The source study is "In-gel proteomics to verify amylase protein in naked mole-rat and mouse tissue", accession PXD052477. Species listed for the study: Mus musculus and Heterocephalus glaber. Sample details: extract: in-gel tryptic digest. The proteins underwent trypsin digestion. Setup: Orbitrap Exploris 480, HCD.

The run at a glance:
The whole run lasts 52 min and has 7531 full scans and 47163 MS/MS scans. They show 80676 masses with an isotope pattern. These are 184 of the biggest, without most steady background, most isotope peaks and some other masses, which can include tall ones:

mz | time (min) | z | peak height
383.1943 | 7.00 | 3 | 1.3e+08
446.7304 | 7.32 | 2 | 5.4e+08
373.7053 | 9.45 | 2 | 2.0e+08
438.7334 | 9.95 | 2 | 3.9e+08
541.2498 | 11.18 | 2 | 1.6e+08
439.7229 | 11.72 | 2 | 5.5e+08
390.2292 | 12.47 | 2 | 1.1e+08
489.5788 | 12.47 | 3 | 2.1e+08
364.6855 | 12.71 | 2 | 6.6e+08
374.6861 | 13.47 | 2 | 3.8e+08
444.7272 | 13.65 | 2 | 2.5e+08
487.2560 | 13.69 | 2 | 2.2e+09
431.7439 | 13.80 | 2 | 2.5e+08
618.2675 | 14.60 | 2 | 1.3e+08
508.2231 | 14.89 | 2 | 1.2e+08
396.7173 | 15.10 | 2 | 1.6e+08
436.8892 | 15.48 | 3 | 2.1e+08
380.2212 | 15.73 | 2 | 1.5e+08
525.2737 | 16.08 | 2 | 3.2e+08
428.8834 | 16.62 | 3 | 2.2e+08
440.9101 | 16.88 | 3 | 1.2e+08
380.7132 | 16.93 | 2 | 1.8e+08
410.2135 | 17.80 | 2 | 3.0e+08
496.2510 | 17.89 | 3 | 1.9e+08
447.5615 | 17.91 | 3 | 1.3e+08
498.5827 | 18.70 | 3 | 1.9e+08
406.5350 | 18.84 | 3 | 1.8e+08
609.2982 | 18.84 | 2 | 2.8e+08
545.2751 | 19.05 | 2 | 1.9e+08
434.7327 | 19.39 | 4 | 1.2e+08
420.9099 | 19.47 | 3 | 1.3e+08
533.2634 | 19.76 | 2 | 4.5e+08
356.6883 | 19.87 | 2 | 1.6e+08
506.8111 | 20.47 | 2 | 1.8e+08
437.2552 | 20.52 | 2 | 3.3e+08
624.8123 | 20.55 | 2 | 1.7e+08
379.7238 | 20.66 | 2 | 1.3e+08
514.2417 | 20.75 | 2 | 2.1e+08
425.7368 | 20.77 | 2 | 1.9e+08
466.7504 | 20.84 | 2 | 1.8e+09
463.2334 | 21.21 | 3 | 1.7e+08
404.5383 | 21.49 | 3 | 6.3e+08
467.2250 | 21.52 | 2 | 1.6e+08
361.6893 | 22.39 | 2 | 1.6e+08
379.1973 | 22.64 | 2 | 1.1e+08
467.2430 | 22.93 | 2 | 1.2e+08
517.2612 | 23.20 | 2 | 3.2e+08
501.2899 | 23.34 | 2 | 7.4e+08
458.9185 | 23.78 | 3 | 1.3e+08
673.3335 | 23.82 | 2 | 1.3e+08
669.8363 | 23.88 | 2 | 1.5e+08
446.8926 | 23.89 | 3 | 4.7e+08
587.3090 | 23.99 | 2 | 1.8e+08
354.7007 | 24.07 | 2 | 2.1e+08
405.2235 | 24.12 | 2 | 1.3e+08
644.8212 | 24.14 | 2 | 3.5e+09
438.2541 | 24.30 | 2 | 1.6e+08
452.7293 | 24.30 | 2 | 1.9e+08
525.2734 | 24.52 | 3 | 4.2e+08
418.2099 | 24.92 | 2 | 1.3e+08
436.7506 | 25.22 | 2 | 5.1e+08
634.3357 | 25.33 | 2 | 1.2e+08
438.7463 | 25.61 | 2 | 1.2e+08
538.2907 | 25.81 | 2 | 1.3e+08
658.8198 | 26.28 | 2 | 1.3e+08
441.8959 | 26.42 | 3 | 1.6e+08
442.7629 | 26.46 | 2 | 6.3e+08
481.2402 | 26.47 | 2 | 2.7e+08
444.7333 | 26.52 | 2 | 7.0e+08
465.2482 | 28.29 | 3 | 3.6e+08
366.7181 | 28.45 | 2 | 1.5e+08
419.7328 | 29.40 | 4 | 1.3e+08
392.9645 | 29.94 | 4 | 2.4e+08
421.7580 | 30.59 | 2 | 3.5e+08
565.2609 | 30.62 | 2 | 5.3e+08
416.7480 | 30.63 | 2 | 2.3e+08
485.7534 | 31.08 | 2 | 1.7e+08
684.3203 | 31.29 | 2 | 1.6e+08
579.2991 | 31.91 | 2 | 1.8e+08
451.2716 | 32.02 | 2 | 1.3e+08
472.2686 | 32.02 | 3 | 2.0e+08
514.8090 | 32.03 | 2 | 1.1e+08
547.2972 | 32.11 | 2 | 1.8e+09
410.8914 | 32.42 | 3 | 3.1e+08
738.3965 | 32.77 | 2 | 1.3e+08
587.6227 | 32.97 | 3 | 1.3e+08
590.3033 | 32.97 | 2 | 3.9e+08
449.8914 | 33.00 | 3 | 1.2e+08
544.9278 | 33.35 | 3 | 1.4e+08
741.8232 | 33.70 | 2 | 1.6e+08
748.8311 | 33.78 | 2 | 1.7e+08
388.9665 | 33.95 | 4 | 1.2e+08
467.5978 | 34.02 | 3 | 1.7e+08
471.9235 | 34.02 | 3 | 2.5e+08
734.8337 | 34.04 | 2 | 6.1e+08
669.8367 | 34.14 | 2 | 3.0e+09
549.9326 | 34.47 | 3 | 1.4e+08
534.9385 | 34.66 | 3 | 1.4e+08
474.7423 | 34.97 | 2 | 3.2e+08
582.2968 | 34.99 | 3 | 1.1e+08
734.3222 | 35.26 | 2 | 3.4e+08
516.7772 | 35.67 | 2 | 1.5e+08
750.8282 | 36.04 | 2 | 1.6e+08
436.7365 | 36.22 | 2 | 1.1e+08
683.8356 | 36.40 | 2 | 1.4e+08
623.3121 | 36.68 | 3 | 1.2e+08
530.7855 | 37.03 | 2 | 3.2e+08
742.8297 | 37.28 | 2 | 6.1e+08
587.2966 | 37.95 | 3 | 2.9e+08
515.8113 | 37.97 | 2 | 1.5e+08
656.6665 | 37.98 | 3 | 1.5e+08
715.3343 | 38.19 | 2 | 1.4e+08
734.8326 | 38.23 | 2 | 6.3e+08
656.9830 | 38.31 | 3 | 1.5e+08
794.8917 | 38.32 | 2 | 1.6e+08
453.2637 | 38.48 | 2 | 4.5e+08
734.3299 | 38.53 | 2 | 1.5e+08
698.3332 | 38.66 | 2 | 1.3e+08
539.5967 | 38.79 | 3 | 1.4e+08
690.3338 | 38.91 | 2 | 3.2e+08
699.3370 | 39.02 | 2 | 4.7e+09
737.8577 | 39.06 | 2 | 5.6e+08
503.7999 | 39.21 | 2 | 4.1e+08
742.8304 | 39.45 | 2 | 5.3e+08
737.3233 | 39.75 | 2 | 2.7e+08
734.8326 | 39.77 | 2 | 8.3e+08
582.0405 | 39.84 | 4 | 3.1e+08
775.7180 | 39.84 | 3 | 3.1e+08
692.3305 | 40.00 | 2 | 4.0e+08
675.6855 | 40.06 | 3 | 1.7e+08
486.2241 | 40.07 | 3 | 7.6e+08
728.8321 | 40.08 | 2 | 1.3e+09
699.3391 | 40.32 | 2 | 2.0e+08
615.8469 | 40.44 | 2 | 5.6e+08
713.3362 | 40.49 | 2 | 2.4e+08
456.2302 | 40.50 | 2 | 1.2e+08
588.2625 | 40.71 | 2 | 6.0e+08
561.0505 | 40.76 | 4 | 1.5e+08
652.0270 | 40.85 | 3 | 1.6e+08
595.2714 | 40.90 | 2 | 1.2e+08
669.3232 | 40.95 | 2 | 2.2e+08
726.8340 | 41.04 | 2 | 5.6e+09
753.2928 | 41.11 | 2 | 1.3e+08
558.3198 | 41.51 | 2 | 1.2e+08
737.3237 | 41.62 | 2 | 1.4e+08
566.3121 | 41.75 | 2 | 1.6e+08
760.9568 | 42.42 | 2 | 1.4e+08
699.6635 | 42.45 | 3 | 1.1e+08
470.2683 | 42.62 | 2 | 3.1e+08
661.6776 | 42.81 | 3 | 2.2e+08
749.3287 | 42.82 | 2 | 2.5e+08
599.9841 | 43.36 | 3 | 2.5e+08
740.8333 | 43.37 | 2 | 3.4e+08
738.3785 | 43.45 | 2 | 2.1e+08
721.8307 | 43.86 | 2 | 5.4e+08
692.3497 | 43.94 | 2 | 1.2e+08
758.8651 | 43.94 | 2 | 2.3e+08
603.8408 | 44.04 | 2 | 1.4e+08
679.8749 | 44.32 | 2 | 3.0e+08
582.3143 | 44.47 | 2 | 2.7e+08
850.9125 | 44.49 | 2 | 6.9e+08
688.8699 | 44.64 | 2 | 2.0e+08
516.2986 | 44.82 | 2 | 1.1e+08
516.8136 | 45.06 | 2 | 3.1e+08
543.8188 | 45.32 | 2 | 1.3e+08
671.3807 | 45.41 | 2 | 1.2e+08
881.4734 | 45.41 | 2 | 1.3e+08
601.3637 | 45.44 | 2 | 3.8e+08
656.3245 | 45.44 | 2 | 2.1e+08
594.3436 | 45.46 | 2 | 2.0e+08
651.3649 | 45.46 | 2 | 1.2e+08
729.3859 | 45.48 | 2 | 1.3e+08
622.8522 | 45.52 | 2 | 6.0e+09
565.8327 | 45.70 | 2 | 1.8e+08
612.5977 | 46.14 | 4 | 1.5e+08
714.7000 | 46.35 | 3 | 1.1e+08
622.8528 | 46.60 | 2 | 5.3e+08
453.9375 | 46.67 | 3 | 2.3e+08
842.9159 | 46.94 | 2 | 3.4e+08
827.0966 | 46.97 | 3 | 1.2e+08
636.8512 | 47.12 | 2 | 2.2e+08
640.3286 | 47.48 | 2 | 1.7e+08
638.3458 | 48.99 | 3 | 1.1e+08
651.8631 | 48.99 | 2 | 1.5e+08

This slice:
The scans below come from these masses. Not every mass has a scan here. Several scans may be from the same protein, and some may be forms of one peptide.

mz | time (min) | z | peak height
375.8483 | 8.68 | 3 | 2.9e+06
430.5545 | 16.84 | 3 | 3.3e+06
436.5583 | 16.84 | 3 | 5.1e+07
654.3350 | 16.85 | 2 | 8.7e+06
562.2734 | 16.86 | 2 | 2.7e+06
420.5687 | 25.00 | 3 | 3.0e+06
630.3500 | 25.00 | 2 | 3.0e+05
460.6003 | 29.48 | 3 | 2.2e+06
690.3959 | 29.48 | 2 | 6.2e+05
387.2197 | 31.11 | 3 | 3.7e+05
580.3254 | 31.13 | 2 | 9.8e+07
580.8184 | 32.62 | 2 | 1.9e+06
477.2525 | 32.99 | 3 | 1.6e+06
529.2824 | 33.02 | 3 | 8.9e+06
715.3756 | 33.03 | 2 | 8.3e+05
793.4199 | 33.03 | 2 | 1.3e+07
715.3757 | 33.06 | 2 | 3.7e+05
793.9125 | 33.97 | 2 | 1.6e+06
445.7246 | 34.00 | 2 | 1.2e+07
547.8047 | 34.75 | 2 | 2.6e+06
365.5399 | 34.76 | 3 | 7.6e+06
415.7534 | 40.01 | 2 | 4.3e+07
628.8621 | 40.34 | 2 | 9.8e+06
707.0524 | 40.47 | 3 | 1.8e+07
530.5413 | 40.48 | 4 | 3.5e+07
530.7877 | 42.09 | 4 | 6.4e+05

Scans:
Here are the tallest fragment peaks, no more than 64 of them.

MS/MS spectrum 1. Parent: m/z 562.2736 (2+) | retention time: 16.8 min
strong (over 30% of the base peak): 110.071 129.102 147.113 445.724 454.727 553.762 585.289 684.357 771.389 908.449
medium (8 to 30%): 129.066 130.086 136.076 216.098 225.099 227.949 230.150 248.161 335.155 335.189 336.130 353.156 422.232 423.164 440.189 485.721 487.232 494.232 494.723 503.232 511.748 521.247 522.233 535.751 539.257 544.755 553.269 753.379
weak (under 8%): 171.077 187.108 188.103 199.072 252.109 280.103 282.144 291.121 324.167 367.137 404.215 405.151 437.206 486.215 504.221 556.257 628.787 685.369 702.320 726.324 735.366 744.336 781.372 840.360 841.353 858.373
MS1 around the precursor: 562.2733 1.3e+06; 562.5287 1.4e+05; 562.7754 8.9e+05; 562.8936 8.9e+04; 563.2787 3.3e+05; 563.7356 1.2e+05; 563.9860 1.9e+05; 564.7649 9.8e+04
Possible peptides:
#1 TNHSVYSSTK (prob. 0.99)
Source protein: L-xylulose reductase (DCXR, A0A0P6JBZ7, Heterocephalus glaber)
Ions assigned: 147.113 (y1), 248.161 (y2), 335.189 (y3), 585.289 (y5), 684.357 (y6), 771.389 (y7), 908.449 (y8), 454.727 (y8²⁺), 511.748 (y9²⁺), 216.098 (b2), 353.156 (b3), 440.189 (b4), 539.257 (b5), 702.320 (b6), 129.102 (y1-H2O), 130.086 (y1-NH3), 230.150 (y2-H2O), 404.215 (y4-H2O), 753.379 (y7-H2O), 445.724 (y8-H2O²⁺), 503.232 (y9-NH3²⁺), 199.072 (b2-NH3), 336.130 (b3-NH3), 423.164 (b4-NH3), 521.247 (b5-H2O), 522.233 (b5-NH3), 858.373 (b8-H2O), 188.103 (a2), 553.269 (p-H2O²⁺), 553.762 (p-NH3²⁺), 187.108 (internal-SV), 225.099 (internal-HS), 252.109 (internal-NH), 324.167 (internal-HSV), 437.206 (internal-SVYS), 487.232 (internal-HSVY), 110.071 (immonium H), 136.076 (immonium Y)

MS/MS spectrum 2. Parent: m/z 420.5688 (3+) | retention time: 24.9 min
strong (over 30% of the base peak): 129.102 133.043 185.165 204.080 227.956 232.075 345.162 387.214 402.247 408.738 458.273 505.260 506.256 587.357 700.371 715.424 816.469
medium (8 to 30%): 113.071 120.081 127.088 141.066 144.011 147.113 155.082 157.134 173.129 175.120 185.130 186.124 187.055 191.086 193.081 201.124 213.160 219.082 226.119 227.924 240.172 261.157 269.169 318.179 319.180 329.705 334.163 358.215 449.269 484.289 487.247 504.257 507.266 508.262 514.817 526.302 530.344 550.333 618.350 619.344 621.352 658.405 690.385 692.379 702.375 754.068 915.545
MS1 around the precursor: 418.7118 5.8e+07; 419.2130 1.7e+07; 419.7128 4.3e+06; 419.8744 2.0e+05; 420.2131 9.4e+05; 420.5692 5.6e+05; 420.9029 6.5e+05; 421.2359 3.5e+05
Possible peptides:
#1 C[Carbamidomethyl]ALVTGAGKGIGR (prob. 0.99)
Source protein: L-xylulose reductase (DCXR, A0A0P6JBZ7, Heterocephalus glaber)
Ions assigned: 175.120 (y1), 402.247 (y4), 530.344 (y5), 587.357 (y6), 658.405 (y7), 329.705 (y7²⁺), 715.424 (y8), 358.215 (y8²⁺), 816.469 (y9), 408.738 (y9²⁺), 915.545 (y10), 458.273 (y10²⁺), 514.817 (y11²⁺), 550.333 (y12²⁺), 232.075 (b2), 345.162 (b3), 449.269 (y10-H2O²⁺), 133.043 (a1), 204.080 (a2), 157.134 (internal-AL-CO), 173.129 (internal-VT-CO), 185.130 (internal-AL), 185.165 (internal-LV-CO), 186.124 (internal-GK), 201.124 (internal-VT), 213.160 (internal-LV)

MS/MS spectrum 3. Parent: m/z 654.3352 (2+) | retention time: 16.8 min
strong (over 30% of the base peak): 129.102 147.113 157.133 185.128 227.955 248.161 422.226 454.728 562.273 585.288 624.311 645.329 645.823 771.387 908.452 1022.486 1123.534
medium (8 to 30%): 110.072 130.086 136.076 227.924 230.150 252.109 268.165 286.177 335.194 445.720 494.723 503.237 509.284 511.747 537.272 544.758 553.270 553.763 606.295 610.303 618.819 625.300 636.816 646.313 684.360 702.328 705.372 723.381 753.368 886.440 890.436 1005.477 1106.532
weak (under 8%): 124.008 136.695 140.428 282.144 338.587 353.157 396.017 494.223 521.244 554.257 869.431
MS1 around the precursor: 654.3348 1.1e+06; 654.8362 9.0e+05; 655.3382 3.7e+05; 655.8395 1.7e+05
Against scan 1, this peptide measures about 184.12 Da heavier. The two peak together, so the shorter may have broken off the longer in the ion source. Shared peaks include scan 1's y2, y3, y5, y6, y7, y8, y8²⁺ and y9²⁺. Shifted by that mass: scan 1's b3 to 537.272 (b5 here), b4 to 624.311 (b6 here), b5 to 723.381 (b7 here), b6 to 886.440 (b8 here).
Possible peptides:
#1 ALTNHSVYSSTK (prob. 0.99)
Source protein: L-xylulose reductase (DCXR, A0A0P6JBZ7, Heterocephalus glaber)
Ions assigned: 147.113 (y1), 248.161 (y2), 335.194 (y3), 422.226 (y4), 585.288 (y5), 684.360 (y6), 771.387 (y7), 908.452 (y8), 454.728 (y8²⁺), 1022.486 (y9), 511.747 (y9²⁺), 1123.534 (y10), 562.273 (y10²⁺), 618.819 (y11²⁺), 185.128 (b2), 286.177 (b3), 537.272 (b5), 624.311 (b6), 723.381 (b7), 886.440 (b8), 129.102 (y1-H2O), 130.086 (y1-NH3), 230.150 (y2-H2O), 753.368 (y7-H2O), 890.436 (y8-H2O), 445.720 (y8-H2O²⁺), 1005.477 (y9-NH3), 503.237 (y9-NH3²⁺), 1106.532 (y10-NH3), 553.270 (y10-H2O²⁺), 553.763 (y10-NH3²⁺), 610.303 (y11-NH3²⁺), 268.165 (b3-H2O), 606.295 (b6-H2O), 705.372 (b7-H2O), 869.431 (b8-NH3), 157.133 (a2), 509.284 (a5), 645.329 (p-H2O²⁺), 645.823 (p-NH3²⁺), 252.109 (internal-NH), 353.157 (internal-TNH), 110.072 (immonium H), 136.076 (immonium Y)

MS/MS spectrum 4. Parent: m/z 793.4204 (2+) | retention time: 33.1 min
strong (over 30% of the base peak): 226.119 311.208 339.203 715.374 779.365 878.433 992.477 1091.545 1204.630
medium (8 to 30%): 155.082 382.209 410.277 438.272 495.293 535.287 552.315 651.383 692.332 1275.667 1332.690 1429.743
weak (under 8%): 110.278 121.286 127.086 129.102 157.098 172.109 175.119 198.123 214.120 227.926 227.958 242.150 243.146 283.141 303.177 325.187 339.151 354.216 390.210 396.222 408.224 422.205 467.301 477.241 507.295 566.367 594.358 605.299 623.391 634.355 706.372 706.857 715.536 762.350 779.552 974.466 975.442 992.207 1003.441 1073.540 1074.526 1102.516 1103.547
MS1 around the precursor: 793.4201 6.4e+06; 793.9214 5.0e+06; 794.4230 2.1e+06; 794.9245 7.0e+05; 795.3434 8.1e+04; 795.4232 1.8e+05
Possible peptides:
#1 GVPGAIVNVSSQSSQR (prob. 0.99)
Source protein: L-xylulose reductase (DCXR, A0A0P6JBZ7, Heterocephalus glaber)
Ions assigned: 175.119 (y1), 303.177 (y2), 390.210 (y3), 477.241 (y4), 605.299 (y5), 692.332 (y6), 779.365 (y7), 878.433 (y8), 992.477 (y9), 1091.545 (y10), 1204.630 (y11), 1275.667 (y12), 1332.690 (y13), 1429.743 (y14), 715.374 (y14²⁺), 157.098 (b2), 382.209 (b5), 495.293 (b6), 594.358 (b7), 974.466 (y9-H2O), 975.442 (y9-NH3), 1073.540 (y10-H2O), 1074.526 (y10-NH3), 706.372 (y14-H2O²⁺), 706.857 (y14-NH3²⁺), 129.102 (a2), 354.216 (a5), 467.301 (a6), 566.367 (a7), 127.086 (internal-PG-CO), 155.082 (internal-PG), 214.120 (internal-VN), 226.119 (internal-PGA), 242.150 (internal-GAI), 325.187 (internal-VPGA), 339.203 (internal-PGAI), 438.272 (internal-PGAIV), 552.315 (internal-PGAIVN)

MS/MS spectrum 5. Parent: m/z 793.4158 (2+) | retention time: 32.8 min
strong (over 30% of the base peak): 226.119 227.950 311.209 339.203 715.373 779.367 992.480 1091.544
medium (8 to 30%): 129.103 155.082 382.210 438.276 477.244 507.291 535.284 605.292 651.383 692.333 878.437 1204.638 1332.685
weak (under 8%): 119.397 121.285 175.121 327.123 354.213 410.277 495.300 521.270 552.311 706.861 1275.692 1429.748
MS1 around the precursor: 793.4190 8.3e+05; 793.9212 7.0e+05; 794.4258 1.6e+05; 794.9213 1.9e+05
The same precursor as scan 4 and at about the same time. Shared peaks include scan 4's y7, y8, y9, y10, y11, y13, y14 and y14²⁺.
Possible peptides:
#1 GVPGAIVNVSSQSSQR (prob. 0.90)
Source protein: L-xylulose reductase (DCXR, A0A0P6JBZ7, Heterocephalus glaber)
Ions assigned: 175.121 (y1), 477.244 (y4), 605.292 (y5), 692.333 (y6), 779.367 (y7), 878.437 (y8), 992.480 (y9), 1091.544 (y10), 1204.638 (y11), 1332.685 (y13), 1429.748 (y14), 715.373 (y14²⁺), 382.210 (b5), 495.300 (b6), 706.861 (y14-NH3²⁺), 129.103 (a2), 354.213 (a5), 155.082 (internal-PG), 226.119 (internal-PGA), 339.203 (internal-PGAI), 438.276 (internal-PGAIV)

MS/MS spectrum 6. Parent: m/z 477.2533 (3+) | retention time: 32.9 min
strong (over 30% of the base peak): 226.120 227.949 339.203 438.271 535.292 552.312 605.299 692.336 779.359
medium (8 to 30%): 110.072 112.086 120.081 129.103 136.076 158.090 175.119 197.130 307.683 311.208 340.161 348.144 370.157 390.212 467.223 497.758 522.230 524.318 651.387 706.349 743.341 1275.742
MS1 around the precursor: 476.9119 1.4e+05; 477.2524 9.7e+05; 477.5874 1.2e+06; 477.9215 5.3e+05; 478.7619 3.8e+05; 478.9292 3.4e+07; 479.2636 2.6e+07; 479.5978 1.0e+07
Relative to scan 5, the neutral mass is about 156.08 Da lighter. The peaks in common include that scan's y1, y5, y6 and y7.
Possible peptides:
#1 PGAIVNVSSQSSQR (prob. 0.99)
Source protein: L-xylulose reductase (DCXR, A0A0P6JBZ7, Heterocephalus glaber)
Ions assigned: 175.119 (y1), 390.212 (y3), 605.299 (y5), 692.336 (y6), 779.359 (y7), 226.120 (b3), 339.203 (b4), 438.271 (b5), 552.312 (b6), 651.387 (b7), 158.090 (y1-NH3), 535.292 (b6-NH3), 311.208 (a4), 524.318 (a6), 112.086 (immonium R-NH3)

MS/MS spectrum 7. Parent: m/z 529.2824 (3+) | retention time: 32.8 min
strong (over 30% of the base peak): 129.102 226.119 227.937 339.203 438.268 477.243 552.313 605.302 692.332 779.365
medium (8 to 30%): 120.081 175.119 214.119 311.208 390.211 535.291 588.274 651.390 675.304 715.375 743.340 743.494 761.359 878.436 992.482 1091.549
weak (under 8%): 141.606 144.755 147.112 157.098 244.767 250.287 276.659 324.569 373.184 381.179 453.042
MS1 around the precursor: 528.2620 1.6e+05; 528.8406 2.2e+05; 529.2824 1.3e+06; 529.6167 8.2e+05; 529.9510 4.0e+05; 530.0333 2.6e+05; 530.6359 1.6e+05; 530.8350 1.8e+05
The same neutral mass as scan 4, at another charge and at about the same time. Recurring here: scan 4's y4, y5, y6, y7, y8, y9, y10 and y14²⁺.
Possible peptides:
#1 GVPGAIVNVSSQSSQR (prob. 0.99)
Source protein: L-xylulose reductase (DCXR, A0A0P6JBZ7, Heterocephalus glaber)
Ions assigned: 175.119 (y1), 390.211 (y3), 477.243 (y4), 605.302 (y5), 692.332 (y6), 779.365 (y7), 878.436 (y8), 992.482 (y9), 1091.549 (y10), 715.375 (y14²⁺), 157.098 (b2), 373.184 (y3-NH3), 588.274 (y5-NH3), 675.304 (y6-NH3), 761.359 (y7-H2O), 381.179 (y7-H2O²⁺), 129.102 (a2), 214.119 (internal-VN), 226.119 (internal-PGA), 339.203 (internal-PGAI), 552.313 (internal-PGAIVN)

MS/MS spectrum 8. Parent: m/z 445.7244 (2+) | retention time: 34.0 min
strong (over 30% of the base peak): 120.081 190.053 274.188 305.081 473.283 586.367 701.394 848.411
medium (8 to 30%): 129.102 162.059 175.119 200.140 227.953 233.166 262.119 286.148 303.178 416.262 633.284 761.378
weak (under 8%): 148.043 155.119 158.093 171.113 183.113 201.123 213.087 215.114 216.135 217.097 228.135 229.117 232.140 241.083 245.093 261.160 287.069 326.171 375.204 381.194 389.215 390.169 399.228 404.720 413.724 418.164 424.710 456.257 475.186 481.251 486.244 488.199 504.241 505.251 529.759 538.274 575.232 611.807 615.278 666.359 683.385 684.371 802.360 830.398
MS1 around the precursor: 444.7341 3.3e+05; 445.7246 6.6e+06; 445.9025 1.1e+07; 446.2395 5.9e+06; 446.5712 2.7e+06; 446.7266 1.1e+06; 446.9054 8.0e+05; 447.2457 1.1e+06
Possible peptides:
#1 [Acetyl]-M[Oxidation]DLGLAGR (prob. 0.99)
Source protein: L-xylulose reductase (DCXR, A0A0P6JBZ7, Heterocephalus glaber)
Ions assigned: 175.119 (y1), 232.140 (y2), 303.178 (y3), 416.262 (y4), 473.283 (y5), 586.367 (y6), 701.394 (y7), 190.053 (b1), 305.081 (b2), 418.164 (b3), 475.186 (b4), 158.093 (y1-NH3), 215.114 (y2-NH3), 286.148 (y3-NH3), 456.257 (y5-NH3), 683.385 (y7-H2O), 684.371 (y7-NH3), 241.083 (b2-CH4SO), 287.069 (b2-H2O), 162.059 (a1), 390.169 (a3), 413.724 (p-CH4SO²⁺), 171.113 (internal-LG), 201.123 (internal-DL-CO), 229.117 (internal-DL)
Likely interfering peptide: LFNLSKEDDVR, 3+, precursor 445.90. Ions: 261.160 (b2), 274.188 (y2), 375.204 (b3), 389.215 (y3), 504.241 (y4), 633.284 (y5), 761.378 (y6), 848.411 (y7)

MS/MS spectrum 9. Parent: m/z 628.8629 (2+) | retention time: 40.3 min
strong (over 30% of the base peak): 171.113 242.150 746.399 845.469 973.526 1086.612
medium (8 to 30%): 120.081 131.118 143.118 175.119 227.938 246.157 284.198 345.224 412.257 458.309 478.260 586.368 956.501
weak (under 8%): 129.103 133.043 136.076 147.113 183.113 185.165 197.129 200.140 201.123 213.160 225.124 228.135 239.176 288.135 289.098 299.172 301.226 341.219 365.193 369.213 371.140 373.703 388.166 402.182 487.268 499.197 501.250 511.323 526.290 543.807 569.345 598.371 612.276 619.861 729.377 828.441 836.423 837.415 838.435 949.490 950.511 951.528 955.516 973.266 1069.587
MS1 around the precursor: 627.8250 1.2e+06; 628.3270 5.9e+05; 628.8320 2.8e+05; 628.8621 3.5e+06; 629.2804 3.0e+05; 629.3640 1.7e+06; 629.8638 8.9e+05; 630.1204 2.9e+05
Possible peptides:
#1 AVIQVC[Carbamidomethyl]QIVAR (prob. 0.99)
Source protein: L-xylulose reductase (DCXR, A0A0P6JBZ7, Heterocephalus glaber)
Ions assigned: 175.119 (y1), 246.157 (y2), 345.224 (y3), 458.309 (y4), 586.368 (y5), 746.399 (y6), 373.703 (y6²⁺), 845.469 (y7), 973.526 (y8), 487.268 (y8²⁺), 1086.612 (y9), 543.807 (y9²⁺), 171.113 (b2), 284.198 (b3), 412.257 (b4), 511.323 (b5), 569.345 (y5-NH3), 729.377 (y6-NH3), 365.193 (y6-NH3²⁺), 828.441 (y7-NH3), 956.501 (y8-NH3), 1069.587 (y9-NH3), 143.118 (a2), 619.861 (p-H2O²⁺), 185.165 (internal-VI-CO), 200.140 (internal-QV-CO), 213.160 (internal-VI), 228.135 (internal-QV), 242.150 (internal-IQ), 289.098 (internal-C[Carbamidomethyl]Q), 341.219 (internal-VIQ), 388.166 (internal-QVC[Carbamidomethyl]), 402.182 (internal-C[Carbamidomethyl]QI), 501.250 (internal-IQVC[Carbamidomethyl]), 133.043 (immonium C(cam))

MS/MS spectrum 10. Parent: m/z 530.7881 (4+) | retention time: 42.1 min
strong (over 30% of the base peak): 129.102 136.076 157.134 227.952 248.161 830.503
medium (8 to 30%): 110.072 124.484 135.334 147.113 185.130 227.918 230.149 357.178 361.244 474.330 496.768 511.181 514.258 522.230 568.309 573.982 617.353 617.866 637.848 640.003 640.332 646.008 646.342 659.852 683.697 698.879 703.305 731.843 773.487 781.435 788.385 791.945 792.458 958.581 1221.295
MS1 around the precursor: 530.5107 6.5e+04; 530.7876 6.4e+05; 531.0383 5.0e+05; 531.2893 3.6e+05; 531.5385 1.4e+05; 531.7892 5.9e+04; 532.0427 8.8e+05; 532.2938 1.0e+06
Against scan 3, this peptide measures about 812.47 Da heavier. The peaks in common include that scan's b2, y1 and y2.
Possible peptides:
#1 ALTN[Deamidated]HSVYSSTKGALDILTK (prob. 0.85)
Source protein: L-xylulose reductase (DCXR, A0A0P6JBZ7, Heterocephalus glaber)
Ions assigned: 147.113 (y1), 248.161 (y2), 361.244 (y3), 474.330 (y4), 773.487 (y7), 830.503 (y8), 958.581 (y9), 617.353 (y12²⁺), 698.879 (y13²⁺), 791.945 (y15²⁺), 573.982 (y16³⁺), 646.008 (y18³⁺), 683.697 (y19³⁺), 185.130 (b2), 129.102 (y1-H2O), 230.149 (y2-H2O), 157.134 (a2), 357.178 (internal-GALD), 110.072 (immonium H), 136.076 (immonium Y), 646.342 (y18³⁺ M+1)

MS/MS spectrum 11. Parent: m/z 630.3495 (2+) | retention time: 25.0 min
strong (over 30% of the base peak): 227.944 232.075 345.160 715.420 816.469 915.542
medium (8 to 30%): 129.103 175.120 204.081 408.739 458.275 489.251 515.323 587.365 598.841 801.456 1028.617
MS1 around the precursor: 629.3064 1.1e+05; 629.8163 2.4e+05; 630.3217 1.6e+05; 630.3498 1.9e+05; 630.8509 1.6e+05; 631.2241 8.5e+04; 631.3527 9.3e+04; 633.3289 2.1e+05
Same neutral mass as scan 2, at another charge and at about the same time. Recurring here: scan 2's b3, y1, y6, y8, y9, y9²⁺, y10 and y10²⁺.
Possible peptides:
#1 C[Carbamidomethyl]ALVTGAGKGIGR (prob. 0.99)
Source protein: L-xylulose reductase (DCXR, A0A0P6JBZ7, Heterocephalus glaber)
Ions assigned: 175.120 (y1), 587.365 (y6), 715.420 (y8), 816.469 (y9), 408.739 (y9²⁺), 915.542 (y10), 458.275 (y10²⁺), 1028.617 (y11), 232.075 (b2), 345.160 (b3), 204.081 (a2)

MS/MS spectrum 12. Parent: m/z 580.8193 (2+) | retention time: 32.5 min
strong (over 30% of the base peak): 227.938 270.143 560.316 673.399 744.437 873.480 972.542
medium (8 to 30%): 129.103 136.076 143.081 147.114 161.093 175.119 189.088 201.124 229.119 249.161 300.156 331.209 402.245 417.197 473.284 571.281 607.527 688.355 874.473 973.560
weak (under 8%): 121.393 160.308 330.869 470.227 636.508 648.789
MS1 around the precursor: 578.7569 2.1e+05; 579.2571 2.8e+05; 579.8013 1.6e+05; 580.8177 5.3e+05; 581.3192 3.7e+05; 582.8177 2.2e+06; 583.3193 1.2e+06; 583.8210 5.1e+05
Possible peptides:
#1 STVQ[Deamidated]ALSAAGVR (prob. 0.99)
Source protein: L-xylulose reductase (DCXR, A0A0P6JBZ7, Heterocephalus glaber)
Ions assigned: 175.119 (y1), 331.209 (y3), 402.245 (y4), 473.284 (y5), 560.316 (y6), 673.399 (y7), 744.437 (y8), 873.480 (y9), 972.542 (y10), 189.088 (b2), 417.197 (b4), 688.355 (b7), 270.143 (b3-H2O), 470.227 (b5-H2O), 161.093 (a2), 143.081 (internal-AA), 201.124 (internal-TV), 229.119 (internal-VQ[Deamidated]), 300.156 (internal-VQ[Deamidated]A)

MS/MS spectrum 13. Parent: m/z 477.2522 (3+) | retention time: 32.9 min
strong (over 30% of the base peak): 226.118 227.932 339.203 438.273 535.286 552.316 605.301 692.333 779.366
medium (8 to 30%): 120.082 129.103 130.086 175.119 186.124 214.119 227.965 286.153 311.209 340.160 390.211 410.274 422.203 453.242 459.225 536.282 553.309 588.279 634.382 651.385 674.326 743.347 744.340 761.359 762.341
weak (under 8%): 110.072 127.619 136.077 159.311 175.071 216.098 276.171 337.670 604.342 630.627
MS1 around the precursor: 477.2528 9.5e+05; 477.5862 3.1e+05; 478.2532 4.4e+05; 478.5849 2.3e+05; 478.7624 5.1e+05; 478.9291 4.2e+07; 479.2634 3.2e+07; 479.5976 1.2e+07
The same precursor as scan 6 and at about the same time. Shared peaks include that scan's b5, b6, b7, y1, y3, y5, y6 and y7.
Possible peptides:
#1 PGAIVNVSSQSSQR (prob. 0.99)
Source protein: L-xylulose reductase (DCXR, A0A0P6JBZ7, Heterocephalus glaber)
Ions assigned: 175.119 (y1), 390.211 (y3), 605.301 (y5), 692.333 (y6), 779.366 (y7), 226.118 (b3), 339.203 (b4), 438.273 (b5), 552.316 (b6), 651.385 (b7), 286.153 (y2-NH3), 588.279 (y5-NH3), 674.326 (y6-H2O), 761.359 (y7-H2O), 762.341 (y7-NH3), 535.286 (b6-NH3), 311.209 (a4), 410.274 (a5), 175.071 (internal-SS), 186.124 (internal-VN-CO), 214.119 (internal-VN), 216.098 (internal-SQ)

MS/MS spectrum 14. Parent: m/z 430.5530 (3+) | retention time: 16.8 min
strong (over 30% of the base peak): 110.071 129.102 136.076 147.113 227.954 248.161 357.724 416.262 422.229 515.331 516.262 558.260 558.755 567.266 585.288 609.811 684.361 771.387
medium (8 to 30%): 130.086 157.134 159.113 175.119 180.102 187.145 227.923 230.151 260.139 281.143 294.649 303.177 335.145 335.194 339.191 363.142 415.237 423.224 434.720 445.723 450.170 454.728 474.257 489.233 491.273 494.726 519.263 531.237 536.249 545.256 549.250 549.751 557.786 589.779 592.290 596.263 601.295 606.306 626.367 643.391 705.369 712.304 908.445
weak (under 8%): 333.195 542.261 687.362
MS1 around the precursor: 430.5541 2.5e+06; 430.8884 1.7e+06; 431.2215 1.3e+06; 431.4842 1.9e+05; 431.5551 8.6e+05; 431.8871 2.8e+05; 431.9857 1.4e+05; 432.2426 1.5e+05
Relative to scan 3, this peptide measures about 18.02 Da lighter. Shared peaks include scan 3's y2, y3, y4, y5, y6, y7, y8 and y8²⁺. Shifted by that mass, divided by the ion's charge: that scan's b5 to 519.263, b6 to 606.306, b7 to 705.369, y11²⁺ to 609.811.
Possible peptides:
#1 ALT[Dehydrated]NHSVYSSTK (prob. 0.85)
Source protein: L-xylulose reductase (DCXR, A0A0P6JBZ7, Heterocephalus glaber)
Ions assigned: 147.113 (y1), 248.161 (y2), 335.194 (y3), 422.229 (y4), 585.288 (y5), 684.361 (y6), 771.387 (y7), 908.445 (y8), 454.728 (y8²⁺), 609.811 (y11²⁺), 519.263 (b5), 260.139 (b5²⁺), 606.306 (b6), 705.369 (b7), 434.720 (b8²⁺), 129.102 (y1-H2O), 130.086 (y1-NH3), 230.151 (y2-H2O), 445.723 (y8-H2O²⁺), 601.295 (y11-NH3²⁺), 294.649 (b6-H2O²⁺), 687.362 (b7-H2O), 157.134 (a2), 491.273 (a5), 335.145 (internal-T[Dehydrated]NH), 110.071 (immonium H), 136.076 (immonium Y)

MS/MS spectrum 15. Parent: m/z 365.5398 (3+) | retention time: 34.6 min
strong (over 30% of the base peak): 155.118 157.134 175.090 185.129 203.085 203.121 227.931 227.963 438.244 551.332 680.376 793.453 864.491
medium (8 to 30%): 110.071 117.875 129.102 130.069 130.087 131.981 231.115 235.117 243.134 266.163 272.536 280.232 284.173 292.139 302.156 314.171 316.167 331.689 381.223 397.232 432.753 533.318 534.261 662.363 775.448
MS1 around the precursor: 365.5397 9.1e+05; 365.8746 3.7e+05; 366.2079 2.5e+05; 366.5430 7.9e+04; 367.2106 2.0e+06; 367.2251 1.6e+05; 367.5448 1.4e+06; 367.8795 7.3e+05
Possible peptides:
#1 VMALELGPHK (prob. 0.99)
Source protein: L-xylulose reductase (DCXR, A0A0P6JBZ7, Heterocephalus glaber)
Ions assigned: 284.173 (y2), 381.223 (y3), 438.244 (y4), 551.332 (y5), 680.376 (y6), 793.453 (y7), 397.232 (y7²⁺), 864.491 (y8), 432.753 (y8²⁺), 231.115 (b2), 302.156 (b3), 129.102 (y1-H2O), 130.087 (y1-NH3), 266.163 (y2-H2O), 662.363 (y6-H2O), 331.689 (y6-H2O²⁺), 775.448 (y7-H2O), 203.121 (a2), 157.134 (internal-AL-CO), 175.090 (internal-MA-CO), 185.129 (internal-AL), 203.085 (internal-MA), 235.117 (internal-PH), 243.134 (internal-LE), 292.139 (internal-GPH), 314.171 (internal-ALE), 316.167 (internal-MAL), 110.071 (immonium H)

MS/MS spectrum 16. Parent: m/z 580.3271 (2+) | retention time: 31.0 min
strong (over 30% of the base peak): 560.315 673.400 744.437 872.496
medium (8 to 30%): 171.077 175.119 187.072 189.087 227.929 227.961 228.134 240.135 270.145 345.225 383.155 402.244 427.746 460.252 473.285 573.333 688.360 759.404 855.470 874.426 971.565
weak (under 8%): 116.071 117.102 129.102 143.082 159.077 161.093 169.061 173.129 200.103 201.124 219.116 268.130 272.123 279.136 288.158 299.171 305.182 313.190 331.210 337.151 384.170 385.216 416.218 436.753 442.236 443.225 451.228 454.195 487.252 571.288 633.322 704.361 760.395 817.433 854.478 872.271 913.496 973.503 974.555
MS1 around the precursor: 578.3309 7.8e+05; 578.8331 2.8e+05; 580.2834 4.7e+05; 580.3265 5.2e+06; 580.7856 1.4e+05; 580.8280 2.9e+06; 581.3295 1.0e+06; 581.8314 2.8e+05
Compared with scan 12, this peptide measures about 0.98 Da lighter. Recurring here: that scan's b2, y1, y3, y4, y5, y6, y7 and y8. Shifted by that mass: that scan's b4 to 416.218, y9 to 872.496, y10 to 971.565.
Possible peptides:
#1 STVQALSAAGVR (prob. 0.99)
Source protein: L-xylulose reductase (DCXR, A0A0P6JBZ7, Heterocephalus glaber)
Ions assigned: 175.119 (y1), 331.210 (y3), 402.244 (y4), 473.285 (y5), 560.315 (y6), 673.400 (y7), 744.437 (y8), 872.496 (y9), 436.753 (y9²⁺), 971.565 (y10), 189.087 (b2), 288.158 (b3), 416.218 (b4), 487.252 (b5), 385.216 (y4-NH3), 854.478 (y9-H2O), 855.470 (y9-NH3), 427.746 (y9-H2O²⁺), 171.077 (b2-H2O), 270.145 (b3-H2O), 161.093 (a2), 143.082 (internal-AA), 159.077 (internal-SA), 173.129 (internal-TV-CO), 200.103 (internal-QA), 201.124 (internal-TV), 228.134 (internal-VQ), 299.171 (internal-VQA), 313.190 (internal-QAL)

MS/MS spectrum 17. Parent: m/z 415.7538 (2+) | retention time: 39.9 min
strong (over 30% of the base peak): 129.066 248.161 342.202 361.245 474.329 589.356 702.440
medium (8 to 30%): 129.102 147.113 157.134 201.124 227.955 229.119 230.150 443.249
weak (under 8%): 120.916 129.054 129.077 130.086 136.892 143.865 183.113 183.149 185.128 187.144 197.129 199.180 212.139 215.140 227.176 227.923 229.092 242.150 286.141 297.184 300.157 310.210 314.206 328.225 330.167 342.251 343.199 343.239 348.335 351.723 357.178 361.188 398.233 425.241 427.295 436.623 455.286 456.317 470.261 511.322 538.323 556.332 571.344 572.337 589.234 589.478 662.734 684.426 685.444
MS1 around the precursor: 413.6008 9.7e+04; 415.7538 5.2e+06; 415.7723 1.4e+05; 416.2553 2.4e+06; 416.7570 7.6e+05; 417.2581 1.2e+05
Relative to scan 10, this peptide measures about 1289.63 Da lighter. The peaks in common include that scan's y1, y2, y3 and y4.
Possible peptides:
#1 GALDILTK (prob. 0.99)
Source protein: L-xylulose reductase (DCXR, A0A0P6JBZ7, Heterocephalus glaber)
Ions assigned: 147.113 (y1), 248.161 (y2), 361.245 (y3), 474.329 (y4), 589.356 (y5), 702.440 (y6), 351.723 (y6²⁺), 129.066 (b2), 242.150 (b3), 357.178 (b4), 470.261 (b5), 129.102 (y1-H2O), 130.086 (y1-NH3), 230.150 (y2-H2O), 456.317 (y4-H2O), 571.344 (y5-H2O), 684.426 (y6-H2O), 157.134 (internal-AL-CO), 185.128 (internal-AL), 187.144 (internal-LT-CO), 197.129 (internal-LT-H2O), 199.180 (internal-IL-CO), 201.124 (internal-LD-CO), 215.140 (internal-LT), 227.176 (internal-IL), 229.119 (internal-LD), 300.157 (internal-ALD), 310.210 (internal-ILT-H2O), 328.225 (internal-ILT), 342.202 (internal-LDI), 443.249 (internal-DILT), 455.286 (internal-LDIL)

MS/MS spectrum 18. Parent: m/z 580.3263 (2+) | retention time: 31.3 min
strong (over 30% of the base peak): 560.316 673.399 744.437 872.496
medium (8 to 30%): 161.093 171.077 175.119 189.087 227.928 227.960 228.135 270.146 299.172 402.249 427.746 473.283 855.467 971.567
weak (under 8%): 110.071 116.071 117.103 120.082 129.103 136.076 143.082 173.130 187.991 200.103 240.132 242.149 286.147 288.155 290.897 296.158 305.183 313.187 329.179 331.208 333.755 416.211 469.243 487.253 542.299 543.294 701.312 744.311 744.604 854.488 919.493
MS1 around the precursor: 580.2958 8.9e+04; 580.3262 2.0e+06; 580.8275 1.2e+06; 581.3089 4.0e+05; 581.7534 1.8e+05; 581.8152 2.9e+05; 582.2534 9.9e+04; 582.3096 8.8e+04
The same precursor as scan 16 and at about the same time. Shared peaks include that scan's y3, y4, y5, y6, y7, y8, y9 and y10.
Possible peptides:
#1 STVQALSAAGVR (prob. 0.99)
Source protein: L-xylulose reductase (DCXR, A0A0P6JBZ7, Heterocephalus glaber)
Ions assigned: 175.119 (y1), 331.208 (y3), 402.249 (y4), 473.283 (y5), 560.316 (y6), 673.399 (y7), 744.437 (y8), 872.496 (y9), 971.567 (y10), 189.087 (b2), 288.155 (b3), 416.211 (b4), 487.253 (b5), 543.294 (y6-NH3), 854.488 (y9-H2O), 855.467 (y9-NH3), 427.746 (y9-H2O²⁺), 171.077 (b2-H2O), 270.146 (b3-H2O), 469.243 (b5-H2O), 161.093 (a2), 143.082 (internal-AA), 200.103 (internal-QA), 228.135 (internal-VQ), 299.172 (internal-VQA), 313.187 (internal-QAL)

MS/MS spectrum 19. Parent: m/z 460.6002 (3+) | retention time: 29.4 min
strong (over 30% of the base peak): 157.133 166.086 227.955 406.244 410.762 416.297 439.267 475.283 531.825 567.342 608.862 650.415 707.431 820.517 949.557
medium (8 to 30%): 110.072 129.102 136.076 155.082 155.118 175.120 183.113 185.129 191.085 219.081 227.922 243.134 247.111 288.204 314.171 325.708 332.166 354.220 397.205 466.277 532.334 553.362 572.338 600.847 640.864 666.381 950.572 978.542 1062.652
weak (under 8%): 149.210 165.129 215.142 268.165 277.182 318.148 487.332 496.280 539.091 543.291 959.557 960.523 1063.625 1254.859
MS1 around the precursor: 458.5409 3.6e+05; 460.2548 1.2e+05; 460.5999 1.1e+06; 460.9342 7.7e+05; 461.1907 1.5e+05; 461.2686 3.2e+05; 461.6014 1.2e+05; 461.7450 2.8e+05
Possible peptides:
#1 VM[Oxidation]ALELGPHKIR (prob. 0.99)
Source protein: L-xylulose reductase (DCXR, A0A0P6JBZ7, Heterocephalus glaber)
Ions assigned: 175.120 (y1), 288.204 (y2), 416.297 (y3), 553.362 (y4), 277.182 (y4²⁺), 650.415 (y5), 325.708 (y5²⁺), 707.431 (y6), 354.220 (y6²⁺), 820.517 (y7), 410.762 (y7²⁺), 949.557 (y8), 475.283 (y8²⁺), 1062.652 (y9), 531.825 (y9²⁺), 567.342 (y10²⁺), 640.864 (y11²⁺), 247.111 (b2), 318.148 (b3), 466.277 (y8-H2O²⁺), 608.862 (y11-CH4SO²⁺), 183.113 (b2-CH4SO), 496.280 (b5-CH4SO), 666.381 (b7-CH4SO), 439.267 (p-CH4SO³⁺), 155.082 (internal-GP), 157.133 (internal-AL-CO), 185.129 (internal-AL), 191.085 (internal-M[Oxidation]A-CO), 219.081 (internal-M[Oxidation]A), 243.134 (internal-LE), 268.165 (internal-LGP), 314.171 (internal-ALE), 332.166 (internal-M[Oxidation]AL), 397.205 (internal-ELGP), 110.072 (immonium H)

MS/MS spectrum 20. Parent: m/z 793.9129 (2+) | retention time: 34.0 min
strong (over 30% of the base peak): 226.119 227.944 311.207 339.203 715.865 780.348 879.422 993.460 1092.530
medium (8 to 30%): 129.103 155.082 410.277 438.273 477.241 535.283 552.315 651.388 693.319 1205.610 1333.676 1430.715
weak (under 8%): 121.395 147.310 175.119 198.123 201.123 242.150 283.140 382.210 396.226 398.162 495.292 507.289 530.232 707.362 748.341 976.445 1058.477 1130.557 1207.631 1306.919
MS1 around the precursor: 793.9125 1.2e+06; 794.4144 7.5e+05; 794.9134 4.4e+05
Relative to scan 4, the neutral mass is about 0.99 Da heavier. The peaks in common include that scan's b5, b6, y1 and y4. Shifted by that mass: that scan's y6 to 693.319, y7 to 780.348, y8 to 879.422, y9 to 993.460, y10 to 1092.530.
Possible peptides:
#1 GVPGAIVNVSSQ[Deamidated]SSQR (prob. 0.90)
#2 GVPGAIVNVSSQSSQ[Deamidated]R (prob. 0.05)
Source protein: L-xylulose reductase (DCXR, A0A0P6JBZ7, Heterocephalus glaber)
Ions assigned (top candidate): 175.119 (y1), 477.241 (y4), 693.319 (y6), 780.348 (y7), 879.422 (y8), 993.460 (y9), 1092.530 (y10), 1205.610 (y11), 1333.676 (y13), 1430.715 (y14), 715.865 (y14²⁺), 382.210 (b5), 495.292 (b6), 129.103 (a2), 155.082 (internal-PG), 226.119 (internal-PGA), 242.150 (internal-GAI), 339.203 (internal-PGAI), 438.273 (internal-PGAIV), 552.315 (internal-PGAIVN)

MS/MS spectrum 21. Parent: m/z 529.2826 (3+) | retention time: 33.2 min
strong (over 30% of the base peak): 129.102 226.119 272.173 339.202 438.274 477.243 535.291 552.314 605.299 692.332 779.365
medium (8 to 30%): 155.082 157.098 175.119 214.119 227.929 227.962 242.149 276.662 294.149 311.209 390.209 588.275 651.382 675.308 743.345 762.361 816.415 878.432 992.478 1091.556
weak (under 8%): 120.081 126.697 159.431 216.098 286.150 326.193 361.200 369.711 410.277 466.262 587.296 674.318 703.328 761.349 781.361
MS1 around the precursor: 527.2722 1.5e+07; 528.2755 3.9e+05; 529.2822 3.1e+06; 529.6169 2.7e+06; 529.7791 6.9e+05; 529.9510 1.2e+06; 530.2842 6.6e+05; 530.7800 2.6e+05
The same neutral mass as scan 4, in a different charge state and at about the same time. Shared peaks include that scan's y3, y4, y5, y6, y7, y8, y9 and y10.
Possible peptides:
#1 GVPGAIVNVSSQSSQR (prob. 0.99)
Source protein: L-xylulose reductase (DCXR, A0A0P6JBZ7, Heterocephalus glaber)
Ions assigned: 175.119 (y1), 390.209 (y3), 477.243 (y4), 605.299 (y5), 692.332 (y6), 779.365 (y7), 878.432 (y8), 992.478 (y9), 1091.556 (y10), 157.098 (b2), 286.150 (y2-NH3), 587.296 (y5-H2O), 588.275 (y5-NH3), 294.149 (y5-H2O²⁺), 674.318 (y6-H2O), 675.308 (y6-NH3), 761.349 (y7-H2O), 129.102 (a2), 155.082 (internal-PG), 214.119 (internal-VN), 216.098 (internal-SQ), 226.119 (internal-PGA), 242.149 (internal-GAI), 339.202 (internal-PGAI), 438.274 (internal-PGAIV), 552.314 (internal-PGAIVN)

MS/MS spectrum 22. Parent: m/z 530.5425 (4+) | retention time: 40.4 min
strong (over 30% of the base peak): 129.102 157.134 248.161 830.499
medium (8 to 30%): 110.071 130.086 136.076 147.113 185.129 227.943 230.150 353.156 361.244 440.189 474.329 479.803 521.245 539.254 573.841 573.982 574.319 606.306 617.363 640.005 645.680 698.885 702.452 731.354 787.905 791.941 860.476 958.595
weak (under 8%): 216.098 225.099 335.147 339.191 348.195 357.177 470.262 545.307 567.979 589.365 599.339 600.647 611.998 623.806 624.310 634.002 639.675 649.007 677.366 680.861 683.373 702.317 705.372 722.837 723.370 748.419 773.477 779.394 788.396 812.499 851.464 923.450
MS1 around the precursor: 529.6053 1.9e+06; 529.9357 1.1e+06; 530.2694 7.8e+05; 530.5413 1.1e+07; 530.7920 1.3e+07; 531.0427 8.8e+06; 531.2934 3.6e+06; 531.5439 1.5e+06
Relative to scan 10, this peptide measures about 0.98 Da lighter. The peaks in common include that scan's y4, y7, y8, y9, y12²⁺, y13²⁺, y15²⁺ and y16³⁺. Shifted by that mass, divided by the ion's charge: that scan's y18³⁺ to 645.680, y19³⁺ to 683.373.
Possible peptides:
#1 ALTNHSVYSSTKGALDILTK (prob. 0.99)
Source protein: L-xylulose reductase (DCXR, A0A0P6JBZ7, Heterocephalus glaber)
Ions assigned: 147.113 (y1), 248.161 (y2), 361.244 (y3), 474.329 (y4), 773.477 (y7), 830.499 (y8), 958.595 (y9), 479.803 (y9²⁺), 573.841 (y11²⁺), 617.363 (y12²⁺), 698.885 (y13²⁺), 748.419 (y14²⁺), 791.941 (y15²⁺), 860.476 (y16²⁺), 573.982 (y16³⁺), 611.998 (y17³⁺), 645.680 (y18³⁺), 683.373 (y19³⁺), 185.129 (b2), 624.310 (b6), 129.102 (y1-H2O), 130.086 (y1-NH3), 230.150 (y2-H2O), 812.499 (y8-H2O), 851.464 (y16-H2O²⁺), 606.306 (b6-H2O), 705.372 (b7-H2O), 157.134 (a2), 216.098 (internal-TN), 225.099 (internal-HS), 335.147 (internal-TNH-H2O), 353.156 (internal-TNH), 357.177 (internal-GALD), 440.189 (internal-TNHS), 110.071 (immonium H), 136.076 (immonium Y), 574.319 (y16³⁺ M+1)

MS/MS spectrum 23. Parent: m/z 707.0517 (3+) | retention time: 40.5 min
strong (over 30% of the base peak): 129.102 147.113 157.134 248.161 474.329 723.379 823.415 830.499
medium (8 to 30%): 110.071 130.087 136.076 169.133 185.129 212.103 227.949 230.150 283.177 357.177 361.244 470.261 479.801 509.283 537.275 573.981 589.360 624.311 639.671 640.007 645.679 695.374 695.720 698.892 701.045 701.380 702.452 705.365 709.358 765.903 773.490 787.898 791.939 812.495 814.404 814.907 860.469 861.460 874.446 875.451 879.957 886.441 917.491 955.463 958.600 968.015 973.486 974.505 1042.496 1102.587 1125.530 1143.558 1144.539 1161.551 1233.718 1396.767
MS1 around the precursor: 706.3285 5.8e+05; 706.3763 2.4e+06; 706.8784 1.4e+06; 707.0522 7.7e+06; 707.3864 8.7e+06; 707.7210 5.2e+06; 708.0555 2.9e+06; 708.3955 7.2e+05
Same neutral mass as scan 22, at another charge and at about the same time. Recurring here: that scan's y4, y8, y9, y9²⁺, y13²⁺, y15²⁺, y16²⁺ and y18³⁺.
Possible peptides:
#1 ALTNHSVYSSTKGALDILTK (prob. 0.99)
Source protein: L-xylulose reductase (DCXR, A0A0P6JBZ7, Heterocephalus glaber)
Ions assigned: 147.113 (y1), 248.161 (y2), 361.244 (y3), 474.329 (y4), 589.360 (y5), 830.499 (y8), 958.600 (y9), 479.801 (y9²⁺), 1233.718 (y12), 1396.767 (y13), 698.892 (y13²⁺), 791.939 (y15²⁺), 860.469 (y16²⁺), 917.491 (y17²⁺), 968.015 (y18²⁺), 645.679 (y18³⁺), 185.129 (b2), 537.275 (b5), 624.311 (b6), 723.379 (b7), 886.441 (b8), 973.486 (b9), 1161.551 (b11), 709.358 (b14²⁺), 765.903 (b15²⁺), 823.415 (b16²⁺), 879.957 (b17²⁺), 129.102 (y1-H2O), 130.087 (y1-NH3), 230.150 (y2-H2O), 812.495 (y8-H2O), 705.365 (b7-H2O), 955.463 (b9-H2O), 1042.496 (b10-H2O), 1144.539 (b11-NH3), 814.404 (b16-H2O²⁺), 814.907 (b16-NH3²⁺), 157.134 (a2), 509.283 (a5), 701.045 (p-H2O³⁺), 701.380 (p-NH3³⁺), 357.177 (internal-GALD), 110.071 (immonium H), 136.076 (immonium Y)

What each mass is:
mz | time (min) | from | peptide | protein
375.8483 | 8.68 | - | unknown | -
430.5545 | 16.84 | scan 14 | ALT[Dehydrated]NHSVYSSTK | DCXR
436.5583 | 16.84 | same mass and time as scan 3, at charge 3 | ALTNHSVYSSTK | DCXR
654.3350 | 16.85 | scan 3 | ALTNHSVYSSTK | DCXR
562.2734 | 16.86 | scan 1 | TNHSVYSSTK | DCXR
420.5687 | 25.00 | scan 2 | C[Carbamidomethyl]ALVTGAGKGIGR | DCXR
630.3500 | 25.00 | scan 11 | C[Carbamidomethyl]ALVTGAGKGIGR | DCXR
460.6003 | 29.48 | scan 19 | VM[Oxidation]ALELGPHKIR | DCXR
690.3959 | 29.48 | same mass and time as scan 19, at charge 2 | VM[Oxidation]ALELGPHKIR | DCXR
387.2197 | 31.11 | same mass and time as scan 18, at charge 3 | STVQALSAAGVR | DCXR
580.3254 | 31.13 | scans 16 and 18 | STVQALSAAGVR | DCXR
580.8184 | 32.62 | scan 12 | STVQ[Deamidated]ALSAAGVR | DCXR
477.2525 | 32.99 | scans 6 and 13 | PGAIVNVSSQSSQR | DCXR
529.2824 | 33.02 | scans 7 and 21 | GVPGAIVNVSSQSSQR | DCXR
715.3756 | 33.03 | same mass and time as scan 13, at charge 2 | PGAIVNVSSQSSQR | DCXR
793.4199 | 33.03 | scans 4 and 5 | GVPGAIVNVSSQSSQR | DCXR
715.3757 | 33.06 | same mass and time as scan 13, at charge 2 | PGAIVNVSSQSSQR | DCXR
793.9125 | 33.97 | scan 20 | GVPGAIVNVSSQ[Deamidated]SSQR (site uncertain) | DCXR
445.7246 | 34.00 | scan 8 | [Acetyl]-M[Oxidation]DLGLAGR | DCXR
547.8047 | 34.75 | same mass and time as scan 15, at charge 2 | VMALELGPHK | DCXR
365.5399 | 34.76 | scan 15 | VMALELGPHK | DCXR
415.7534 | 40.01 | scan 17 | GALDILTK | DCXR
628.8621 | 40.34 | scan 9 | AVIQVC[Carbamidomethyl]QIVAR | DCXR
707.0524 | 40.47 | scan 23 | ALTNHSVYSSTKGALDILTK | DCXR
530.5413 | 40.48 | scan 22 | ALTNHSVYSSTKGALDILTK | DCXR
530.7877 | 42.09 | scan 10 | ALTN[Deamidated]HSVYSSTKGALDILTK | DCXR

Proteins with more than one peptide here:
- Scans 1, 2, 3, 4, 5, 6, 7, 8, 9, 10, 11, 12, 13, 14, 15, 16, 17, 18, 19, 20, 21, 22 and 23: 12 peptides of L-xylulose reductase (DCXR, A0A0P6JBZ7, Heterocephalus glaber). These scans cover residues 1-33, 110-120 and 126-173 of its 244 residues.